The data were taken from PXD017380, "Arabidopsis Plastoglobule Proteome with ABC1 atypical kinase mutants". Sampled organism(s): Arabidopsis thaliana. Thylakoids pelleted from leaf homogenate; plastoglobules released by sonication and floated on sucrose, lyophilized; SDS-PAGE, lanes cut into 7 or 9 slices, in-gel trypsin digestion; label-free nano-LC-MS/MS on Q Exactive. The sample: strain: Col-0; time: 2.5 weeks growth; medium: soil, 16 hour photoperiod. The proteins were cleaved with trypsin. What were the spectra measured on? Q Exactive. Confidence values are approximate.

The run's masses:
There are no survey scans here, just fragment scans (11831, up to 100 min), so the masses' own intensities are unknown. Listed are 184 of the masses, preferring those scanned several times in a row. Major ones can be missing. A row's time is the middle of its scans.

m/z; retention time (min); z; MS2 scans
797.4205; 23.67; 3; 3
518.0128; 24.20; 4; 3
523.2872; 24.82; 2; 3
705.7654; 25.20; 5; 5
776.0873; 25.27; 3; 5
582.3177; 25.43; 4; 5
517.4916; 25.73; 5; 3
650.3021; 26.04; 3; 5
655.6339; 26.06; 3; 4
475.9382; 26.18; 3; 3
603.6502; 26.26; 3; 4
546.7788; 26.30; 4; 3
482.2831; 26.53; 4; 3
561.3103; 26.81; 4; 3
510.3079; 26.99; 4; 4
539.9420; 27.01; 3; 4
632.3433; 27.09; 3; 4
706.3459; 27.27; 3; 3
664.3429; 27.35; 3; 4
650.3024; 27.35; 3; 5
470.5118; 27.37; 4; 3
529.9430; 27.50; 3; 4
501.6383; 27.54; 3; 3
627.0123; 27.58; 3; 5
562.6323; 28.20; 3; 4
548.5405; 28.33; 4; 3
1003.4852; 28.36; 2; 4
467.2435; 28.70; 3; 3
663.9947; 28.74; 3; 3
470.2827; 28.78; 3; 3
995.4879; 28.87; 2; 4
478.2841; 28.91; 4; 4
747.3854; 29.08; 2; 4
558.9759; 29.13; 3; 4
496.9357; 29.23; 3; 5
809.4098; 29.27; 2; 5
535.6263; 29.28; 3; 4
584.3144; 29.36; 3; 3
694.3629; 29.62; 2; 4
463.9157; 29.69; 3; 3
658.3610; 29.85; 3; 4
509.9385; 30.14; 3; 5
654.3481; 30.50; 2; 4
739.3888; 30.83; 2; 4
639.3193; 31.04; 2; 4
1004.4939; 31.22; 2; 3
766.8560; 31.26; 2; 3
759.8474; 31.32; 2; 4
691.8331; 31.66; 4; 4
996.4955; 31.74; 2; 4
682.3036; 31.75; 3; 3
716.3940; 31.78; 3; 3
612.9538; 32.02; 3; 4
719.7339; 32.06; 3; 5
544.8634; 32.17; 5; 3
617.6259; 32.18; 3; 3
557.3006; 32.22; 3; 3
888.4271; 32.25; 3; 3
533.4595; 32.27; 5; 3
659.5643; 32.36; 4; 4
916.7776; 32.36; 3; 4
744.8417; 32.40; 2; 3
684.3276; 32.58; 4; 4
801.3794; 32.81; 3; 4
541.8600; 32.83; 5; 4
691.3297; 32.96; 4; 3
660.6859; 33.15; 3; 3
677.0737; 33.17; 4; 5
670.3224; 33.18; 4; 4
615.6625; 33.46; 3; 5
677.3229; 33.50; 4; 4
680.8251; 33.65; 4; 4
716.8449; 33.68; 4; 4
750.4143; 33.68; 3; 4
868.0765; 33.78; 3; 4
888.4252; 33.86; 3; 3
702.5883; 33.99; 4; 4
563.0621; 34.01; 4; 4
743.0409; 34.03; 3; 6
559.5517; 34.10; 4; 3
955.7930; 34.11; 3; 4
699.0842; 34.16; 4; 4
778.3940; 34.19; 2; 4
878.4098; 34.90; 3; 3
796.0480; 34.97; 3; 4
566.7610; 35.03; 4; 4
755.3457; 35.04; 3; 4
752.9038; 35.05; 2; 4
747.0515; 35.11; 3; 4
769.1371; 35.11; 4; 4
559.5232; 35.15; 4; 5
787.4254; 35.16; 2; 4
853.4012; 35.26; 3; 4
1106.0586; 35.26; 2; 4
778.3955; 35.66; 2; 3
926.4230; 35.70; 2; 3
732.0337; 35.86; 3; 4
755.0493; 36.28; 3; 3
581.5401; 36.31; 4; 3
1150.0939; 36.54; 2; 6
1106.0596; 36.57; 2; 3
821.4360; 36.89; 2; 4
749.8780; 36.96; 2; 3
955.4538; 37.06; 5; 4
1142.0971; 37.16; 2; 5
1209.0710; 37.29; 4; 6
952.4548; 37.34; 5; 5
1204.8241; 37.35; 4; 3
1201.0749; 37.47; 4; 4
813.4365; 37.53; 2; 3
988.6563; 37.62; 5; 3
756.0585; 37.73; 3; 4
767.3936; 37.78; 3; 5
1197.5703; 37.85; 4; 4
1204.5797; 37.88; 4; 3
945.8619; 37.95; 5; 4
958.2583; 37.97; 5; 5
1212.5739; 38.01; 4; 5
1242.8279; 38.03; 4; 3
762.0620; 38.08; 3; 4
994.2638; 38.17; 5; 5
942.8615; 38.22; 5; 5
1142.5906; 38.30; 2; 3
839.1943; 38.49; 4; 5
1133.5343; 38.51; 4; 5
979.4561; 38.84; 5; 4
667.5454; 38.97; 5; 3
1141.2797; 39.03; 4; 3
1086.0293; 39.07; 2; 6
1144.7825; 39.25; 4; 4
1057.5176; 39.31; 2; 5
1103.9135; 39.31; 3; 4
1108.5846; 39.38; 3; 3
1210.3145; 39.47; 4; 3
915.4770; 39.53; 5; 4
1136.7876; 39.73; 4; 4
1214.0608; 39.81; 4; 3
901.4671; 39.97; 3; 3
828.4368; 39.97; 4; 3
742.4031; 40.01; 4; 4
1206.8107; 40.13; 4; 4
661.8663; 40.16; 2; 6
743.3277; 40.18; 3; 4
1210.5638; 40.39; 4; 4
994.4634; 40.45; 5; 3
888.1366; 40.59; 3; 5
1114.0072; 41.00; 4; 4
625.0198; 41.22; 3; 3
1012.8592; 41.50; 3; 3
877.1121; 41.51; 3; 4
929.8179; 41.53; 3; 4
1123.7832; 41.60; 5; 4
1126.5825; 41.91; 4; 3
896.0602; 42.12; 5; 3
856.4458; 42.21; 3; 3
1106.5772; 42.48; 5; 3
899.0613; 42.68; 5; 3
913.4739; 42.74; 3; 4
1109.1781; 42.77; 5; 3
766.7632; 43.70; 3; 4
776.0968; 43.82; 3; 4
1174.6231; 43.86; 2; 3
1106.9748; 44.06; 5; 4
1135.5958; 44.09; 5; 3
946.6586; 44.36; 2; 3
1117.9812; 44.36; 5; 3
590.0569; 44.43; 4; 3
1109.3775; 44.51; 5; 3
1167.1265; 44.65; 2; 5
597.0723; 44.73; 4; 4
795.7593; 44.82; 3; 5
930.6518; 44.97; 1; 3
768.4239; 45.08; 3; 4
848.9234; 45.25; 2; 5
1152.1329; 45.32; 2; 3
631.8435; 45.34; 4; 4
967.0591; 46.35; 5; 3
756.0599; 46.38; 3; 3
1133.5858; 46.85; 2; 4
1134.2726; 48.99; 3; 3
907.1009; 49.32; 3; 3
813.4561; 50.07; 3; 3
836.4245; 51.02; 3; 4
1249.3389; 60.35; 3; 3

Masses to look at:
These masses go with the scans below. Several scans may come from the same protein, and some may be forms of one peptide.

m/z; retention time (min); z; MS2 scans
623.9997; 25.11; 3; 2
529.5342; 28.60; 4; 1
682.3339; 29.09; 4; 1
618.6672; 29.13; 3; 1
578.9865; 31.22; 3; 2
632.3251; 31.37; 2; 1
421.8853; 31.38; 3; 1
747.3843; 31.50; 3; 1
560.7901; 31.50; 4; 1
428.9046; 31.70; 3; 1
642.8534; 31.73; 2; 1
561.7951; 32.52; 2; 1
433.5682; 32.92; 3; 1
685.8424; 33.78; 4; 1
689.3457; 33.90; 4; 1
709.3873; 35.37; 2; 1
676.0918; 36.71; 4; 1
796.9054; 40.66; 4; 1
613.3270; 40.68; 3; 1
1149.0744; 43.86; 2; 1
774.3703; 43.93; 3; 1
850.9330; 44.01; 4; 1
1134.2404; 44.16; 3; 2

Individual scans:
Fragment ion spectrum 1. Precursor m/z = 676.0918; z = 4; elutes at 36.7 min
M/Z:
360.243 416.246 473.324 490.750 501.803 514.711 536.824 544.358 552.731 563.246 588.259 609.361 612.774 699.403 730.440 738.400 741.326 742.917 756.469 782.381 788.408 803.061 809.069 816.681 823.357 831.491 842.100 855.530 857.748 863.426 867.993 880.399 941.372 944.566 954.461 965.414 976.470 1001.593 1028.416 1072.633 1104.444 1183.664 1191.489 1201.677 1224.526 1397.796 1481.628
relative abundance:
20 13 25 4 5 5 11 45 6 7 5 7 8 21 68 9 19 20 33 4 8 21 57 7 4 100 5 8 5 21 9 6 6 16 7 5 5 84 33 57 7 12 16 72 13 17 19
Proposed peptide: LYGNDM(ox)EQHISPVEAGLTWAIGKR
Assignment confidence: 0.90
Could also be: LYGNDMEQH(ox)ISPVEAGLTWAIGKR - 0.05
Localization is not certain.
Interpreted peaks for the leading candidate: y(7)++ (416.246), y(4)+ (473.324), y(10)++ (536.824), y(5)+ (544.358), b(9)++ (552.731), b(5)+ (563.246), y(13)++ (699.403), y(6)+ (730.440), y(14)++ (742.917), y(22)+++ (809.069), y(7)+ (831.491), y(23)+++ (863.426), y(16)++ (867.993), y(8)+ (944.566), y(9)+ (1001.593), y(10)+ (1072.633), b(9)+ (1104.444), y(11)-H2O+ (1183.664), y(11)+ (1201.677), y(13)+ (1397.796)

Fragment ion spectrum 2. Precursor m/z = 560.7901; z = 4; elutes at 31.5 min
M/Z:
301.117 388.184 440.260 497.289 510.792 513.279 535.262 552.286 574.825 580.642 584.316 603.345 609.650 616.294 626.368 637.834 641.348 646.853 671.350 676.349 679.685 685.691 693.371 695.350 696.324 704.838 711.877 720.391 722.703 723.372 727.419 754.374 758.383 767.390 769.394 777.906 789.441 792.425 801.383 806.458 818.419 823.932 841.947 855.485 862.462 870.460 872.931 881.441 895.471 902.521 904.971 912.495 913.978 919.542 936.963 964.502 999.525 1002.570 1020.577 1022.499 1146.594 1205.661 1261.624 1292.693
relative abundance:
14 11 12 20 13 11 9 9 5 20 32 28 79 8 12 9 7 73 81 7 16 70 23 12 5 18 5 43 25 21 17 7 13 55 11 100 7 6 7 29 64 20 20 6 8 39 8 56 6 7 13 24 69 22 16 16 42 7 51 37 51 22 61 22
Proposed peptide: GQDLSGKDFSGQTLIRQDFK
Assignment confidence: 0.99
Interpreted peaks: b(3)+ (301.117), internal SGKD (388.184), y(8)++ (510.792), internal IRQD (513.279), y(9)++ (574.825), y(15)+++ (580.642), y(10)++ (603.345), y(16)+++ (609.650), y(11)-H2O++ (637.834), y(11)++ (646.853), y(5)-NH3+ (676.349), y(18)+++ (685.691), y(5)+ (693.371), y(12)-NH3++ (711.877), y(12)++ (720.391), y(13)-NH3++ (769.394), y(13)++ (777.906), b(8)+ (801.383), y(6)+ (806.458), y(14)++ (841.947), y(15)++ (870.460), y(7)-NH3+ (902.521), y(16)-H2O++ (904.971), y(16)++ (913.978), y(7)+ (919.542), y(8)-H2O+ (1002.570), y(8)+ (1020.577), y(10)+ (1205.661), y(11)+ (1292.693)
Likely co-fragmented peptide: VGFFSSGPPAR [z=2] - y(4)+ (440.260), y(6)+ (584.316), y(7)+ (671.350), y(8)+ (818.419)

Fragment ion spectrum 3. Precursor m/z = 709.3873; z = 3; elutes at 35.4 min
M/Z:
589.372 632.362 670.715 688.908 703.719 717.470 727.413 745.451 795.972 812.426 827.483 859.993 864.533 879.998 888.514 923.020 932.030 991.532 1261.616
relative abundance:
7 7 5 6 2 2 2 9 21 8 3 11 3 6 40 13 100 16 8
Proposed peptide: DFSGQTLIRQDFKTSILR selected as M+1
Assignment confidence: 0.99
Interpreted peaks: y(5)+ (589.372), y(10)++ (632.362), y(17)+++ (670.715), y(11)++ (688.908), y(6)+ (717.470), y(12)++ (745.451), y(13)++ (795.972), y(14)++ (859.993), y(7)+ (864.533), y(15)-NH3++ (879.998), y(15)++ (888.514), y(16)-H2O++ (923.020), y(16)++ (932.030), b(11)+ (1261.616)

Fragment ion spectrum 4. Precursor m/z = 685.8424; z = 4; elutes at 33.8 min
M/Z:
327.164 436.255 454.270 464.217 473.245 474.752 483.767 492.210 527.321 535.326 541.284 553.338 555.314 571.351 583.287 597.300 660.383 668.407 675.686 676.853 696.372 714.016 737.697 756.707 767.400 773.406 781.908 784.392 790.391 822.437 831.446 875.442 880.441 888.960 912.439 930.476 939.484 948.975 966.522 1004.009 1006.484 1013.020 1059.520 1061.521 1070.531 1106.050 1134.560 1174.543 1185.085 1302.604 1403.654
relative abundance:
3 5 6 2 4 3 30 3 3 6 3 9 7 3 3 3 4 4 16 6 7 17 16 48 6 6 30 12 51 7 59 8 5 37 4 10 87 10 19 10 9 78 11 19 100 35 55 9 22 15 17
Proposed peptide: GSNITGADFTDVPLRDDQRVYLC(cam)K
Assignment confidence: 0.99
Interpreted peaks: y(7)++ (483.767), y(8)++ (541.284), y(4)+ (583.287), internal PLRDD (597.300), y(16)+++ (675.686), y(17)+++ (714.016), y(18)+++ (737.697), y(19)+++ (756.707), y(12)-NH3++ (773.406), y(12)++ (781.908), y(20)+++ (790.391), y(13)-H2O++ (822.437), y(13)++ (831.446), y(14)-NH3++ (880.441), y(14)++ (888.960), y(15)-H2O++ (930.476), y(15)++ (939.484), y(7)+ (966.522), y(16)-H2O++ (1004.009), y(16)++ (1013.020), y(17)-H2O++ (1061.521), y(17)++ (1070.531), y(18)++ (1106.050), y(19)++ (1134.560), y(20)++ (1185.085)

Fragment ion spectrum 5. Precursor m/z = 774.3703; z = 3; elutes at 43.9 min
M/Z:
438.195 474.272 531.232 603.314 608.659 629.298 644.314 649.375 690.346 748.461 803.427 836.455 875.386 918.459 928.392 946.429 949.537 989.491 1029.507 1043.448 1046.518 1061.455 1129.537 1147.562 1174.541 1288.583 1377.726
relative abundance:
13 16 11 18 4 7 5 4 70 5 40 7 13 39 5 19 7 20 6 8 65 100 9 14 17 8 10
Proposed peptide: LLGASFFDADLTGADLSEADLR + an aluminium ion in place of three protons (+23.958 Da) (site open)
Assignment confidence: 0.90
Interpreted peaks: y(4)+ (474.272), y(5)+ (603.314), y(6)+ (690.346), y(7)+ (803.427), b(8)+ (875.386), y(8)+ (918.459), b(9)+ (946.429), y(9)+ (989.491), b(10)-H2O+ (1043.448), y(10)+ (1046.518), b(10)+ (1061.455), y(11)-H2O+ (1129.537), y(11)+ (1147.562), b(11)+ (1174.541)

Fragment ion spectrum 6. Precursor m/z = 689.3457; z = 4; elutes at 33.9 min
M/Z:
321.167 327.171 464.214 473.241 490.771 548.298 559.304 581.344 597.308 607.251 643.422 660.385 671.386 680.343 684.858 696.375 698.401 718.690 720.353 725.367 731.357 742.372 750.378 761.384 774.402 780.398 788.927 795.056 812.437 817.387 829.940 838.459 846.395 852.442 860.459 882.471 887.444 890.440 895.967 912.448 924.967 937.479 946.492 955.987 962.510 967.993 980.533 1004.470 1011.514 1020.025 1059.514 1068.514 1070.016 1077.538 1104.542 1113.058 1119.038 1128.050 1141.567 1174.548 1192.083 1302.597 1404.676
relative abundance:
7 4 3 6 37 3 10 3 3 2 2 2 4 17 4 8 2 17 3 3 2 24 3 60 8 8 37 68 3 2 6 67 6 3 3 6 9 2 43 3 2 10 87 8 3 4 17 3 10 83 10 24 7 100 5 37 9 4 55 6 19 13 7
Compared with scan 4, this peptide measures about 14.01 Da heavier. Shifted by that mass, divided by the ion's charge: scan 4's y(4)+ to 597.308, y(7)+ to 980.533, y(7)++ to 490.771, y(12)++ to 788.927, y(13)++ to 838.459.
Proposed peptide: GSNITGADFTDVPLRDDQRVYLC(pam)K
Assignment confidence: 0.65
Could also be: other - 0.35
Interpreted peaks: b(5)+ (473.241), y(7)++ (490.771), y(13)+++ (559.304), y(4)+ (597.308), y(16)+++ (680.343), y(5)+ (696.375), y(17)+++ (718.690), y(18)+++ (742.372), y(19)+++ (761.384), y(12)-NH3++ (780.398), y(12)++ (788.927), y(20)+++ (795.056), y(13)-NH3++ (829.940), y(13)++ (838.459), y(14)-NH3++ (887.444), y(14)++ (895.967), y(15)-H2O++ (937.479), y(15)++ (946.492), y(7)+ (980.533), y(16)-NH3++ (1011.514), y(16)++ (1020.025), y(17)++ (1077.538), y(18)-NH3++ (1104.542), y(18)++ (1113.058), y(19)++ (1141.567), y(20)++ (1192.083)

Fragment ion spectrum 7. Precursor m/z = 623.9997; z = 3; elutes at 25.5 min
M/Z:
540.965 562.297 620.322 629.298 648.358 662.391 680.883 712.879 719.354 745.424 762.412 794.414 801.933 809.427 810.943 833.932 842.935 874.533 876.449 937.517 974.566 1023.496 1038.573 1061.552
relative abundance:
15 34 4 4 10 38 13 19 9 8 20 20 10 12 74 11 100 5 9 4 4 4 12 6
Proposed peptide: GKPYEGSITKM(ox)PFVATK
Assignment confidence: 0.99
Interpreted peaks: y(15)+++ (562.297), y(12)++ (648.358), y(6)+ (662.391), y(13)-CH4SO++ (680.883), y(13)++ (712.879), y(7)-CH4SO+ (745.424), y(14)-CH4SO++ (762.412), y(14)++ (794.414), y(7)+ (809.427), y(15)-CH4SO++ (810.943), y(15)-H2O++ (833.932), y(15)++ (842.935), y(8)+ (937.517), y(9)-CH4SO+ (974.566), y(9)+ (1038.573), b(10)+ (1061.552)

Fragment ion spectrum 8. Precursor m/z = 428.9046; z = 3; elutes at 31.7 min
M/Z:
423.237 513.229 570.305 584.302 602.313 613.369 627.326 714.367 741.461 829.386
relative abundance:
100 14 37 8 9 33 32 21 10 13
Proposed peptide: IKTLDSGFFTR
Assignment confidence: 0.99
Interpreted peaks: y(3)+ (423.237), y(4)+ (570.305), y(5)+ (627.326), y(6)+ (714.367), y(7)+ (829.386)

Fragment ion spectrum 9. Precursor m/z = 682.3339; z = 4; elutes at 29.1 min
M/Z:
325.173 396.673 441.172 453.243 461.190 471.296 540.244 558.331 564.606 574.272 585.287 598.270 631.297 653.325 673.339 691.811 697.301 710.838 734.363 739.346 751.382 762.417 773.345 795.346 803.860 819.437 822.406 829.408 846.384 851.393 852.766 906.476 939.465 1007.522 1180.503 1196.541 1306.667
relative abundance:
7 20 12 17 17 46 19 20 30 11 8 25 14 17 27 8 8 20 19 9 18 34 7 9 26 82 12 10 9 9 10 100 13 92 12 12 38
Proposed peptide: SHSEVHDESGNKIGEITSGGFSPNLK
Assignment confidence: 0.99
Interpreted peaks: b(7)++ (396.673), b(4)+ (441.172), b(8)++ (461.190), y(4)+ (471.296), b(5)+ (540.244), y(5)+ (558.331), b(13)++ (710.838), b(14)++ (739.346), y(7)+ (762.417), b(15)-NH3++ (795.346), b(15)++ (803.860), y(8)+ (819.437), b(16)-H2O++ (851.393), y(9)+ (906.476), y(10)+ (1007.522), y(13)+ (1306.667)

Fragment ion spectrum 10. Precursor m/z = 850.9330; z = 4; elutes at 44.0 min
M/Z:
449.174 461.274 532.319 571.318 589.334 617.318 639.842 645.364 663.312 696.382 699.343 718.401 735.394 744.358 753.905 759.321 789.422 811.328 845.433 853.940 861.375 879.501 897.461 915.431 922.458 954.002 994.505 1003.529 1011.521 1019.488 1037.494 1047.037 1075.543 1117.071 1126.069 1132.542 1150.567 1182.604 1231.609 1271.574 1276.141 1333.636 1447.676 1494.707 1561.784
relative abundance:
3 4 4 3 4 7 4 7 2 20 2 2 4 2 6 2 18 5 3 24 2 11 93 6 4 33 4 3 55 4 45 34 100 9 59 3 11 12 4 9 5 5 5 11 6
Proposed peptide: LLGASFFDADLTGADLSEADLRGADFSLANVTK
Assignment confidence: 0.99
Interpreted peaks: y(4)+ (461.274), y(5)+ (532.319), b(6)-H2O+ (571.318), b(6)+ (589.334), y(12)++ (639.842), y(13)++ (696.382), b(7)-H2O+ (718.401), y(14)++ (753.905), y(15)++ (789.422), y(16)-NH3++ (845.433), y(16)++ (853.940), y(8)+ (879.501), y(17)++ (897.461), b(9)+ (922.458), y(18)++ (954.002), y(9)+ (994.505), y(19)++ (1011.521), b(10)-H2O+ (1019.488), b(10)+ (1037.494), y(20)++ (1047.037), y(21)++ (1075.543), y(22)-H2O++ (1117.071), y(22)++ (1126.069), b(11)+ (1150.567), y(23)++ (1182.604), y(24)-NH3++ (1231.609), b(15)+ (1494.707)

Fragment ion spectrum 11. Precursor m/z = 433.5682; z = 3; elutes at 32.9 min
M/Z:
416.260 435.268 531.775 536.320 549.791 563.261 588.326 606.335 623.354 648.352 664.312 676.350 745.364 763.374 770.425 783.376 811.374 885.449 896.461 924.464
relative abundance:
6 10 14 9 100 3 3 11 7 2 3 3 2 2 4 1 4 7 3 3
Proposed peptide: SIGRDFSTFIR
Assignment confidence: 0.99
Interpreted peaks: y(3)+ (435.268), y(4)+ (536.320), y(9)++ (549.791), y(10)++ (606.335), y(5)+ (623.354), a(6)+ (648.352), b(6)+ (676.350), b(7)-H2O+ (745.364), b(7)+ (763.374), y(6)+ (770.425), y(7)+ (885.449)

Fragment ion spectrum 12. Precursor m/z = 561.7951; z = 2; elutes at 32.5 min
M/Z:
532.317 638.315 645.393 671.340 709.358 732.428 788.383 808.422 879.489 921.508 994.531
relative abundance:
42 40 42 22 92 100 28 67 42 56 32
Proposed peptide: GADFSLANVTK
Assignment confidence: 0.99
Interpreted peaks: y(5)+ (532.317), y(6)+ (645.393), y(7)+ (732.428), y(8)+ (879.489), y(9)+ (994.531)

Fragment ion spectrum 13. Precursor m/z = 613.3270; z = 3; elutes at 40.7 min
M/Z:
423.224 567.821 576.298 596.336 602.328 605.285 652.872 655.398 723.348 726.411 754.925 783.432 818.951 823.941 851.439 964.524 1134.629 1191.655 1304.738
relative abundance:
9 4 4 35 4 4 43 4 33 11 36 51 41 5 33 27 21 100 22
Proposed peptide: SNAGGFLGGLIKWNFEK
Assignment confidence: 0.99
Interpreted peaks: y(3)+ (423.224), y(9)++ (567.821), internal KWNF (576.298), y(10)++ (596.336), y(11)++ (652.872), y(5)+ (723.348), y(12)++ (726.411), y(13)++ (754.925), y(14)++ (783.432), y(15)++ (818.951), y(6)+ (851.439), y(7)+ (964.524), y(9)+ (1134.629), y(10)+ (1191.655), y(11)+ (1304.738)

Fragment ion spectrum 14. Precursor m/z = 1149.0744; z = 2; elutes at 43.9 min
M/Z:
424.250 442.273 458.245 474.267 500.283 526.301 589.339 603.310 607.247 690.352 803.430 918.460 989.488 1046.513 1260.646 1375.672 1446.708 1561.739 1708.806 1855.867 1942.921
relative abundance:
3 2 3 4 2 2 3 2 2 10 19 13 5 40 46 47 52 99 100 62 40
Compared with scan 5, the neutral mass is about 23.95 Da lighter. Shared peaks include that scan's y(4)+, y(5)+, y(6)+, y(7)+, y(8)+, y(9)+ and y(10)+.
Proposed peptide: LLGASFFDADLTGADLSEADLR
Assignment confidence: 0.99
Interpreted peaks: b(5)-H2O+ (424.250), b(5)+ (442.273), y(4)+ (474.267), b(6)+ (589.339), y(5)+ (603.310), y(6)+ (690.352), y(7)+ (803.430), y(8)+ (918.460), y(9)+ (989.488), y(10)+ (1046.513), y(12)+ (1260.646), y(13)+ (1375.672), y(14)+ (1446.708), y(15)+ (1561.739), y(16)+ (1708.806), y(17)+ (1855.867), y(18)+ (1942.921)

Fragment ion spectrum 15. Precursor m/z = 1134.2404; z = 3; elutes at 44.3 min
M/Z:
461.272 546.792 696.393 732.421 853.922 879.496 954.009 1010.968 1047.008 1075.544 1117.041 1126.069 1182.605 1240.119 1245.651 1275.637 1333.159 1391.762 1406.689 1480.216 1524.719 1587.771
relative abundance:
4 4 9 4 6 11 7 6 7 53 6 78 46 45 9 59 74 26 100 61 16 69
The same neutral mass as scan 10, at another charge and at about the same time. Shared peaks include that scan's y(4)+, y(8)+, y(13)++, y(16)++, y(18)++, y(21)++, y(22)++ and y(23)++.
Proposed peptide: LLGASFFDADLTGADLSEADLRGADFSLANVTK
Assignment confidence: 0.99
Interpreted peaks: y(4)+ (461.272), y(13)++ (696.393), y(7)+ (732.421), y(16)++ (853.922), y(8)+ (879.496), y(18)++ (954.009), y(20)++ (1047.008), y(21)++ (1075.544), y(22)-H2O++ (1117.041), y(22)++ (1126.069), y(23)++ (1182.605), y(24)++ (1240.119), y(25)++ (1275.637), y(26)++ (1333.159), y(13)+ (1391.762), y(27)++ (1406.689), y(28)++ (1480.216), y(31)++ (1587.771)

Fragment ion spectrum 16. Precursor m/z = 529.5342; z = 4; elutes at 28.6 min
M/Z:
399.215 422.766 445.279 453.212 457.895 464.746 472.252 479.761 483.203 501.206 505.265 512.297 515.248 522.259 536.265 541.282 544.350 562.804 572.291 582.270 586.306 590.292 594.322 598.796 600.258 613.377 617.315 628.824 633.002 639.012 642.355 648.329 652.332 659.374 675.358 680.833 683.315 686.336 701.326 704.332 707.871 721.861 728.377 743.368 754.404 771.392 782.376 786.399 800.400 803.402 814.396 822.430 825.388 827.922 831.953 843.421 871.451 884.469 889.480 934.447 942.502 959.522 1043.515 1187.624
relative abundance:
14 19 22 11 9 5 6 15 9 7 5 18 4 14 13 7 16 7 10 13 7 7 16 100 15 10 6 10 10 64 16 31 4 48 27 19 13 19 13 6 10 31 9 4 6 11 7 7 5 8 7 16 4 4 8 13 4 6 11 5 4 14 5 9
Proposed peptide: TVHDFTVKDIDGKDVALNK
Assignment confidence: 0.99
Interpreted peaks: y(4)+ (445.279), b(4)+ (453.212), b(8)++ (464.746), b(9)++ (522.259), y(5)+ (544.350), b(5)-H2O+ (582.270), y(11)++ (594.322), y(17)+++ (639.012), y(6)-NH3+ (642.355), y(6)+ (659.374), b(6)-H2O+ (683.315), b(6)+ (701.326), b(7)-H2O+ (782.376), b(14)++ (786.399), b(7)+ (800.400), y(15)++ (831.953), b(16)++ (871.451), y(16)++ (889.480), y(9)-NH3+ (942.502), y(9)+ (959.522), b(9)+ (1043.515), y(11)+ (1187.624)

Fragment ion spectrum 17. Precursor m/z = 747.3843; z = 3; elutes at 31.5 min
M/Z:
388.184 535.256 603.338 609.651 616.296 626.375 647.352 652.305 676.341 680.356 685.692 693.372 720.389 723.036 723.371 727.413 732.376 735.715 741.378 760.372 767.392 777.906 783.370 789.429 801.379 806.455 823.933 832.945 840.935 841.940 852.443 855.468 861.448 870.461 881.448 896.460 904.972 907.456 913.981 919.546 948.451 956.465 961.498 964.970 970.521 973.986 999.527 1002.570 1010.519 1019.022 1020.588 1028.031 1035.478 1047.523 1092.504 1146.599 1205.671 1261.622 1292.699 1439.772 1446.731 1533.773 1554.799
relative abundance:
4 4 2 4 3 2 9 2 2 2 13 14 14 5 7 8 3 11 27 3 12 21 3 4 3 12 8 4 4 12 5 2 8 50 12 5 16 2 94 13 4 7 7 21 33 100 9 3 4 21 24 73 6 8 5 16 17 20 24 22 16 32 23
The same neutral mass as scan 2, at another charge and at about the same time. The peaks in common include scan 2's y(10)+, y(10)++, y(11)+, y(12)++, y(13)++, y(15)++, y(16)++ and y(18)+++.
Proposed peptide: GQDLSGKDFSGQTLIRQDFK
Assignment confidence: 0.99
Interpreted peaks: internal SGKD (388.184), y(10)++ (603.338), y(17)+++ (647.352), b(13)-H2O++ (652.305), y(5)-NH3+ (676.341), y(18)+++ (685.692), y(5)+ (693.372), y(12)++ (720.389), precursor-H2O+++ (741.378), y(13)++ (777.906), b(8)-H2O+ (783.370), y(6)-NH3+ (789.429), b(8)+ (801.379), y(6)+ (806.455), y(14)-H2O++ (832.945), b(16)++ (852.443), y(15)++ (870.461), y(16)-H2O++ (904.972), y(16)++ (913.981), y(7)+ (919.546), b(9)+ (948.451), y(17)++ (970.521), b(18)++ (973.986), y(8)-H2O+ (1002.570), y(18)-H2O++ (1019.022), y(8)+ (1020.588), y(18)++ (1028.031), b(10)+ (1035.478), b(19)++ (1047.523), b(11)+ (1092.504), y(10)+ (1205.671), y(11)+ (1292.699), y(12)+ (1439.772), y(13)+ (1554.799)

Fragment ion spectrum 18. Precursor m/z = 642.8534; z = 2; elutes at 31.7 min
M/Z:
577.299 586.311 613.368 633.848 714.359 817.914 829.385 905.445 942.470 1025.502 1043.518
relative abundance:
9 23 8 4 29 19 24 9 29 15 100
Proposed peptide: IKTLDSGFFTR
Assignment confidence: 0.99
Interpreted peaks: y(10)++ (586.311), precursor-H2O++ (633.848), y(6)+ (714.359), y(7)+ (829.385), y(8)+ (942.470), y(9)-H2O+ (1025.502), y(9)+ (1043.518)

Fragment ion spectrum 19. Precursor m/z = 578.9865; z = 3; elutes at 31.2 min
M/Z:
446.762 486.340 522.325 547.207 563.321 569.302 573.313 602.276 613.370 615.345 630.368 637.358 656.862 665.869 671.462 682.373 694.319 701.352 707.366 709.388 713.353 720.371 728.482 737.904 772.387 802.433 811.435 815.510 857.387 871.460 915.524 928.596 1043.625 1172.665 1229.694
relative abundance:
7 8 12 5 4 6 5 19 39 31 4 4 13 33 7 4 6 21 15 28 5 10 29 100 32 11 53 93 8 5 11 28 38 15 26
Proposed peptide: IFGSTGEDISGGKVVIR
Assignment confidence: 0.99
Interpreted peaks: y(4)+ (486.340), precursor-NH3+++ (573.313), y(12)++ (615.345), y(13)-H2O++ (656.862), y(13)++ (665.869), y(6)+ (671.462), y(14)++ (709.388), y(7)+ (728.482), y(15)++ (737.904), y(16)-H2O++ (802.433), y(16)++ (811.435), y(8)+ (815.510), y(9)+ (928.596), y(10)+ (1043.625), y(11)+ (1172.665), y(12)+ (1229.694)

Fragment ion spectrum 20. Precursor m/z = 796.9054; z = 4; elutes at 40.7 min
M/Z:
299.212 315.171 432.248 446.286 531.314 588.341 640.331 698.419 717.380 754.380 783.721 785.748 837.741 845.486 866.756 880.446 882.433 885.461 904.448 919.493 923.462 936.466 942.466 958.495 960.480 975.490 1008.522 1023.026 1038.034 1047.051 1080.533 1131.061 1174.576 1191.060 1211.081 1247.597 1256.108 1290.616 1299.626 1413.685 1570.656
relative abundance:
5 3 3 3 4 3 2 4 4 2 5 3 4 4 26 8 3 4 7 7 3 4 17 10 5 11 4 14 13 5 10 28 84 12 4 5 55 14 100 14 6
Proposed peptide: IFVGGISYSTDEFGLREAFSKYGEVVDAK
Assignment confidence: 0.99
Interpreted peaks: y(3)-H2O+ (315.171), y(4)+ (432.248), y(5)+ (531.314), y(7)+ (717.380), y(20)+++ (754.380), y(22)+++ (837.741), y(23)+++ (866.756), y(8)+ (880.446), y(24)+++ (904.448), y(25)+++ (923.462), b(17)++ (936.466), y(26)+++ (942.466), y(17)++ (958.495), y(27)+++ (975.490), y(18)++ (1023.026), y(19)++ (1080.533), y(20)++ (1131.061), y(21)++ (1174.576), y(22)-NH3++ (1247.597), y(22)++ (1256.108), y(23)-H2O++ (1290.616), y(23)++ (1299.626)

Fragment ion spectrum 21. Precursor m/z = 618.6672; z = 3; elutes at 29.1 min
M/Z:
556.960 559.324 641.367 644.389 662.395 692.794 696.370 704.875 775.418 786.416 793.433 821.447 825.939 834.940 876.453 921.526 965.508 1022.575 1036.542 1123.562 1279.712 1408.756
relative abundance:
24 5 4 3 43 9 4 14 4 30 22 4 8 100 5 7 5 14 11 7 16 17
Against scan 7, the neutral mass is about 16.00 Da lighter. Recurring here: scan 7's y(6)+. Moved by the same mass, divided by the ion's charge: scan 7's y(7)+ to 793.433, y(8)+ to 921.526, y(9)+ to 1022.575, y(13)++ to 704.875, y(14)++ to 786.416.
Proposed peptide: GKPYEGSITKMPFVATK
Assignment confidence: 0.99
Interpreted peaks: y(15)+++ (556.960), y(10)-H2O++ (559.324), y(6)+ (662.395), y(13)-NH3++ (696.370), y(13)++ (704.875), y(7)-H2O+ (775.418), y(14)++ (786.416), y(7)+ (793.433), y(15)-H2O++ (825.939), y(15)++ (834.940), y(8)+ (921.526), y(9)+ (1022.575), y(12)+ (1279.712), y(13)+ (1408.756)

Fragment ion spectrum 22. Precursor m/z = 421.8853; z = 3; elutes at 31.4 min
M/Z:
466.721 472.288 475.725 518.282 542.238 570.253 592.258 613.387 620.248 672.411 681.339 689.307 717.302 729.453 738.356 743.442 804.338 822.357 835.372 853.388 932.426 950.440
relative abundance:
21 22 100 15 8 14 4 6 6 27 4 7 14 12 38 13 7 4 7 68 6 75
Proposed peptide: ISLPDGYHFSK
Assignment confidence: 0.99
Interpreted peaks: y(8)-H2O++ (466.721), y(8)++ (475.725), y(5)+ (681.339), internal PDGYHF (717.302), y(6)+ (738.356), y(7)-H2O+ (835.372), y(7)+ (853.388), y(8)-H2O+ (932.426), y(8)+ (950.440)

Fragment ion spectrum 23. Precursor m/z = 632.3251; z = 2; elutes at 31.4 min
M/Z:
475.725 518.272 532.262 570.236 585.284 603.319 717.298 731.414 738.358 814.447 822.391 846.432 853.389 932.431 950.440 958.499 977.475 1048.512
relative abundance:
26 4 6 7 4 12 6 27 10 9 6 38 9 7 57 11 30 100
Same neutral mass as scan 22, at another charge and at about the same time. Recurring here: that scan's y(6)+, y(7)+, y(8)+ and y(8)++.
Proposed peptide: ISLPDGYHFSK
Assignment confidence: 0.99
Interpreted peaks: y(8)++ (475.725), y(4)+ (518.272), y(9)++ (532.262), internal PDGYH (570.236), internal PDGYHF (717.298), y(6)+ (738.358), y(7)+ (853.389), y(8)-H2O+ (932.431), y(8)+ (950.440)

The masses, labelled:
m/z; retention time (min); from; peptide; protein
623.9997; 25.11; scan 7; GKPYEGSITKM(ox)PFVATK; GDCST
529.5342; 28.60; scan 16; TVHDFTVKDIDGKDVALNK; GPX1
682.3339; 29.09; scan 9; SHSEVHDESGNKIGEITSGGFSPNLK; GDCST
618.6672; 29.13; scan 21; GKPYEGSITKMPFVATK; GDCST
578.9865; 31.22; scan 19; IFGSTGEDISGGKVVIR; MD-2-related lipid-recognition domain-containing protein (A0A654FH82)
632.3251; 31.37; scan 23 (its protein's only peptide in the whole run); ISLPDGYHFSK; SOQ1 (rests on one peptide)
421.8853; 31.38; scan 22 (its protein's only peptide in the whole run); ISLPDGYHFSK; SOQ1 (rests on one peptide)
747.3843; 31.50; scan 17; GQDLSGKDFSGQTLIRQDFK; At2g44920
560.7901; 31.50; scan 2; GQDLSGKDFSGQTLIRQDFK; At2g44920
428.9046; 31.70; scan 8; IKTLDSGFFTR; VDE1
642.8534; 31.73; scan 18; IKTLDSGFFTR; VDE1
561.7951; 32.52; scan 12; GADFSLANVTK; At2g44920
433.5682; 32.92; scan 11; SIGRDFSTFIR; VDE1
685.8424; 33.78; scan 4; GSNITGADFTDVPLRDDQRVYLC(cam)K; At2g44920
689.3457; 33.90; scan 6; GSNITGADFTDVPLRDDQRVYLC(pam)K (uncertain); At2g44920, if the peptide is right
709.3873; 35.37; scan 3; DFSGQTLIRQDFKTSILR selected as M+1; At2g44920
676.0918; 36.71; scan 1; LYGNDM(ox)EQHISPVEAGLTWAIGKR (site uncertain); GDCST
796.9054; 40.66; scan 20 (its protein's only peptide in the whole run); IFVGGISYSTDEFGLREAFSKYGEVVDAK; RBG5 (rests on one peptide)
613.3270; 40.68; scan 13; SNAGGFLGGLIKWNFEK; GPX1
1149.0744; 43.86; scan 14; LLGASFFDADLTGADLSEADLR; At2g44920
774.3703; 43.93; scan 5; LLGASFFDADLTGADLSEADLR with an aluminium ion in place of three protons (+23.958 Da) (unlocalised); At2g44920
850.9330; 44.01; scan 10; LLGASFFDADLTGADLSEADLRGADFSLANVTK; At2g44920
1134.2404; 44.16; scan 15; LLGASFFDADLTGADLSEADLRGADFSLANVTK; At2g44920

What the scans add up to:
- Scans 1, 7, 9 and 21: 3 peptides of Aminomethyltransferase, mitochondrial (GDCST, O65396). These scans cover residues 277-300, 337-362 and 387-403 of its 408 residues.
- Scans 2, 3, 4, 5, 10, 12, 14, 15 and 17: 6 peptides of Thylakoid lumenal 15 kDa protein 1, chloroplastic (At2g44920, O22160). These scans cover residues 95-119, 128-160 and 181-204 of its 224 residues. Scan 6 may belong here too.
- Scans 8, 11 and 18: 2 peptides of Violaxanthin de-epoxidase, chloroplastic (VDE1, Q39249). These scans cover residues 252-262 and 347-357 of its 462 residues.
- Scans 13 and 16: 2 peptides of Phospholipid hydroperoxide glutathione peroxidase 1, chloroplastic (GPX1, P52032). These scans cover residues 78-96 and 188-204 of its 236 residues.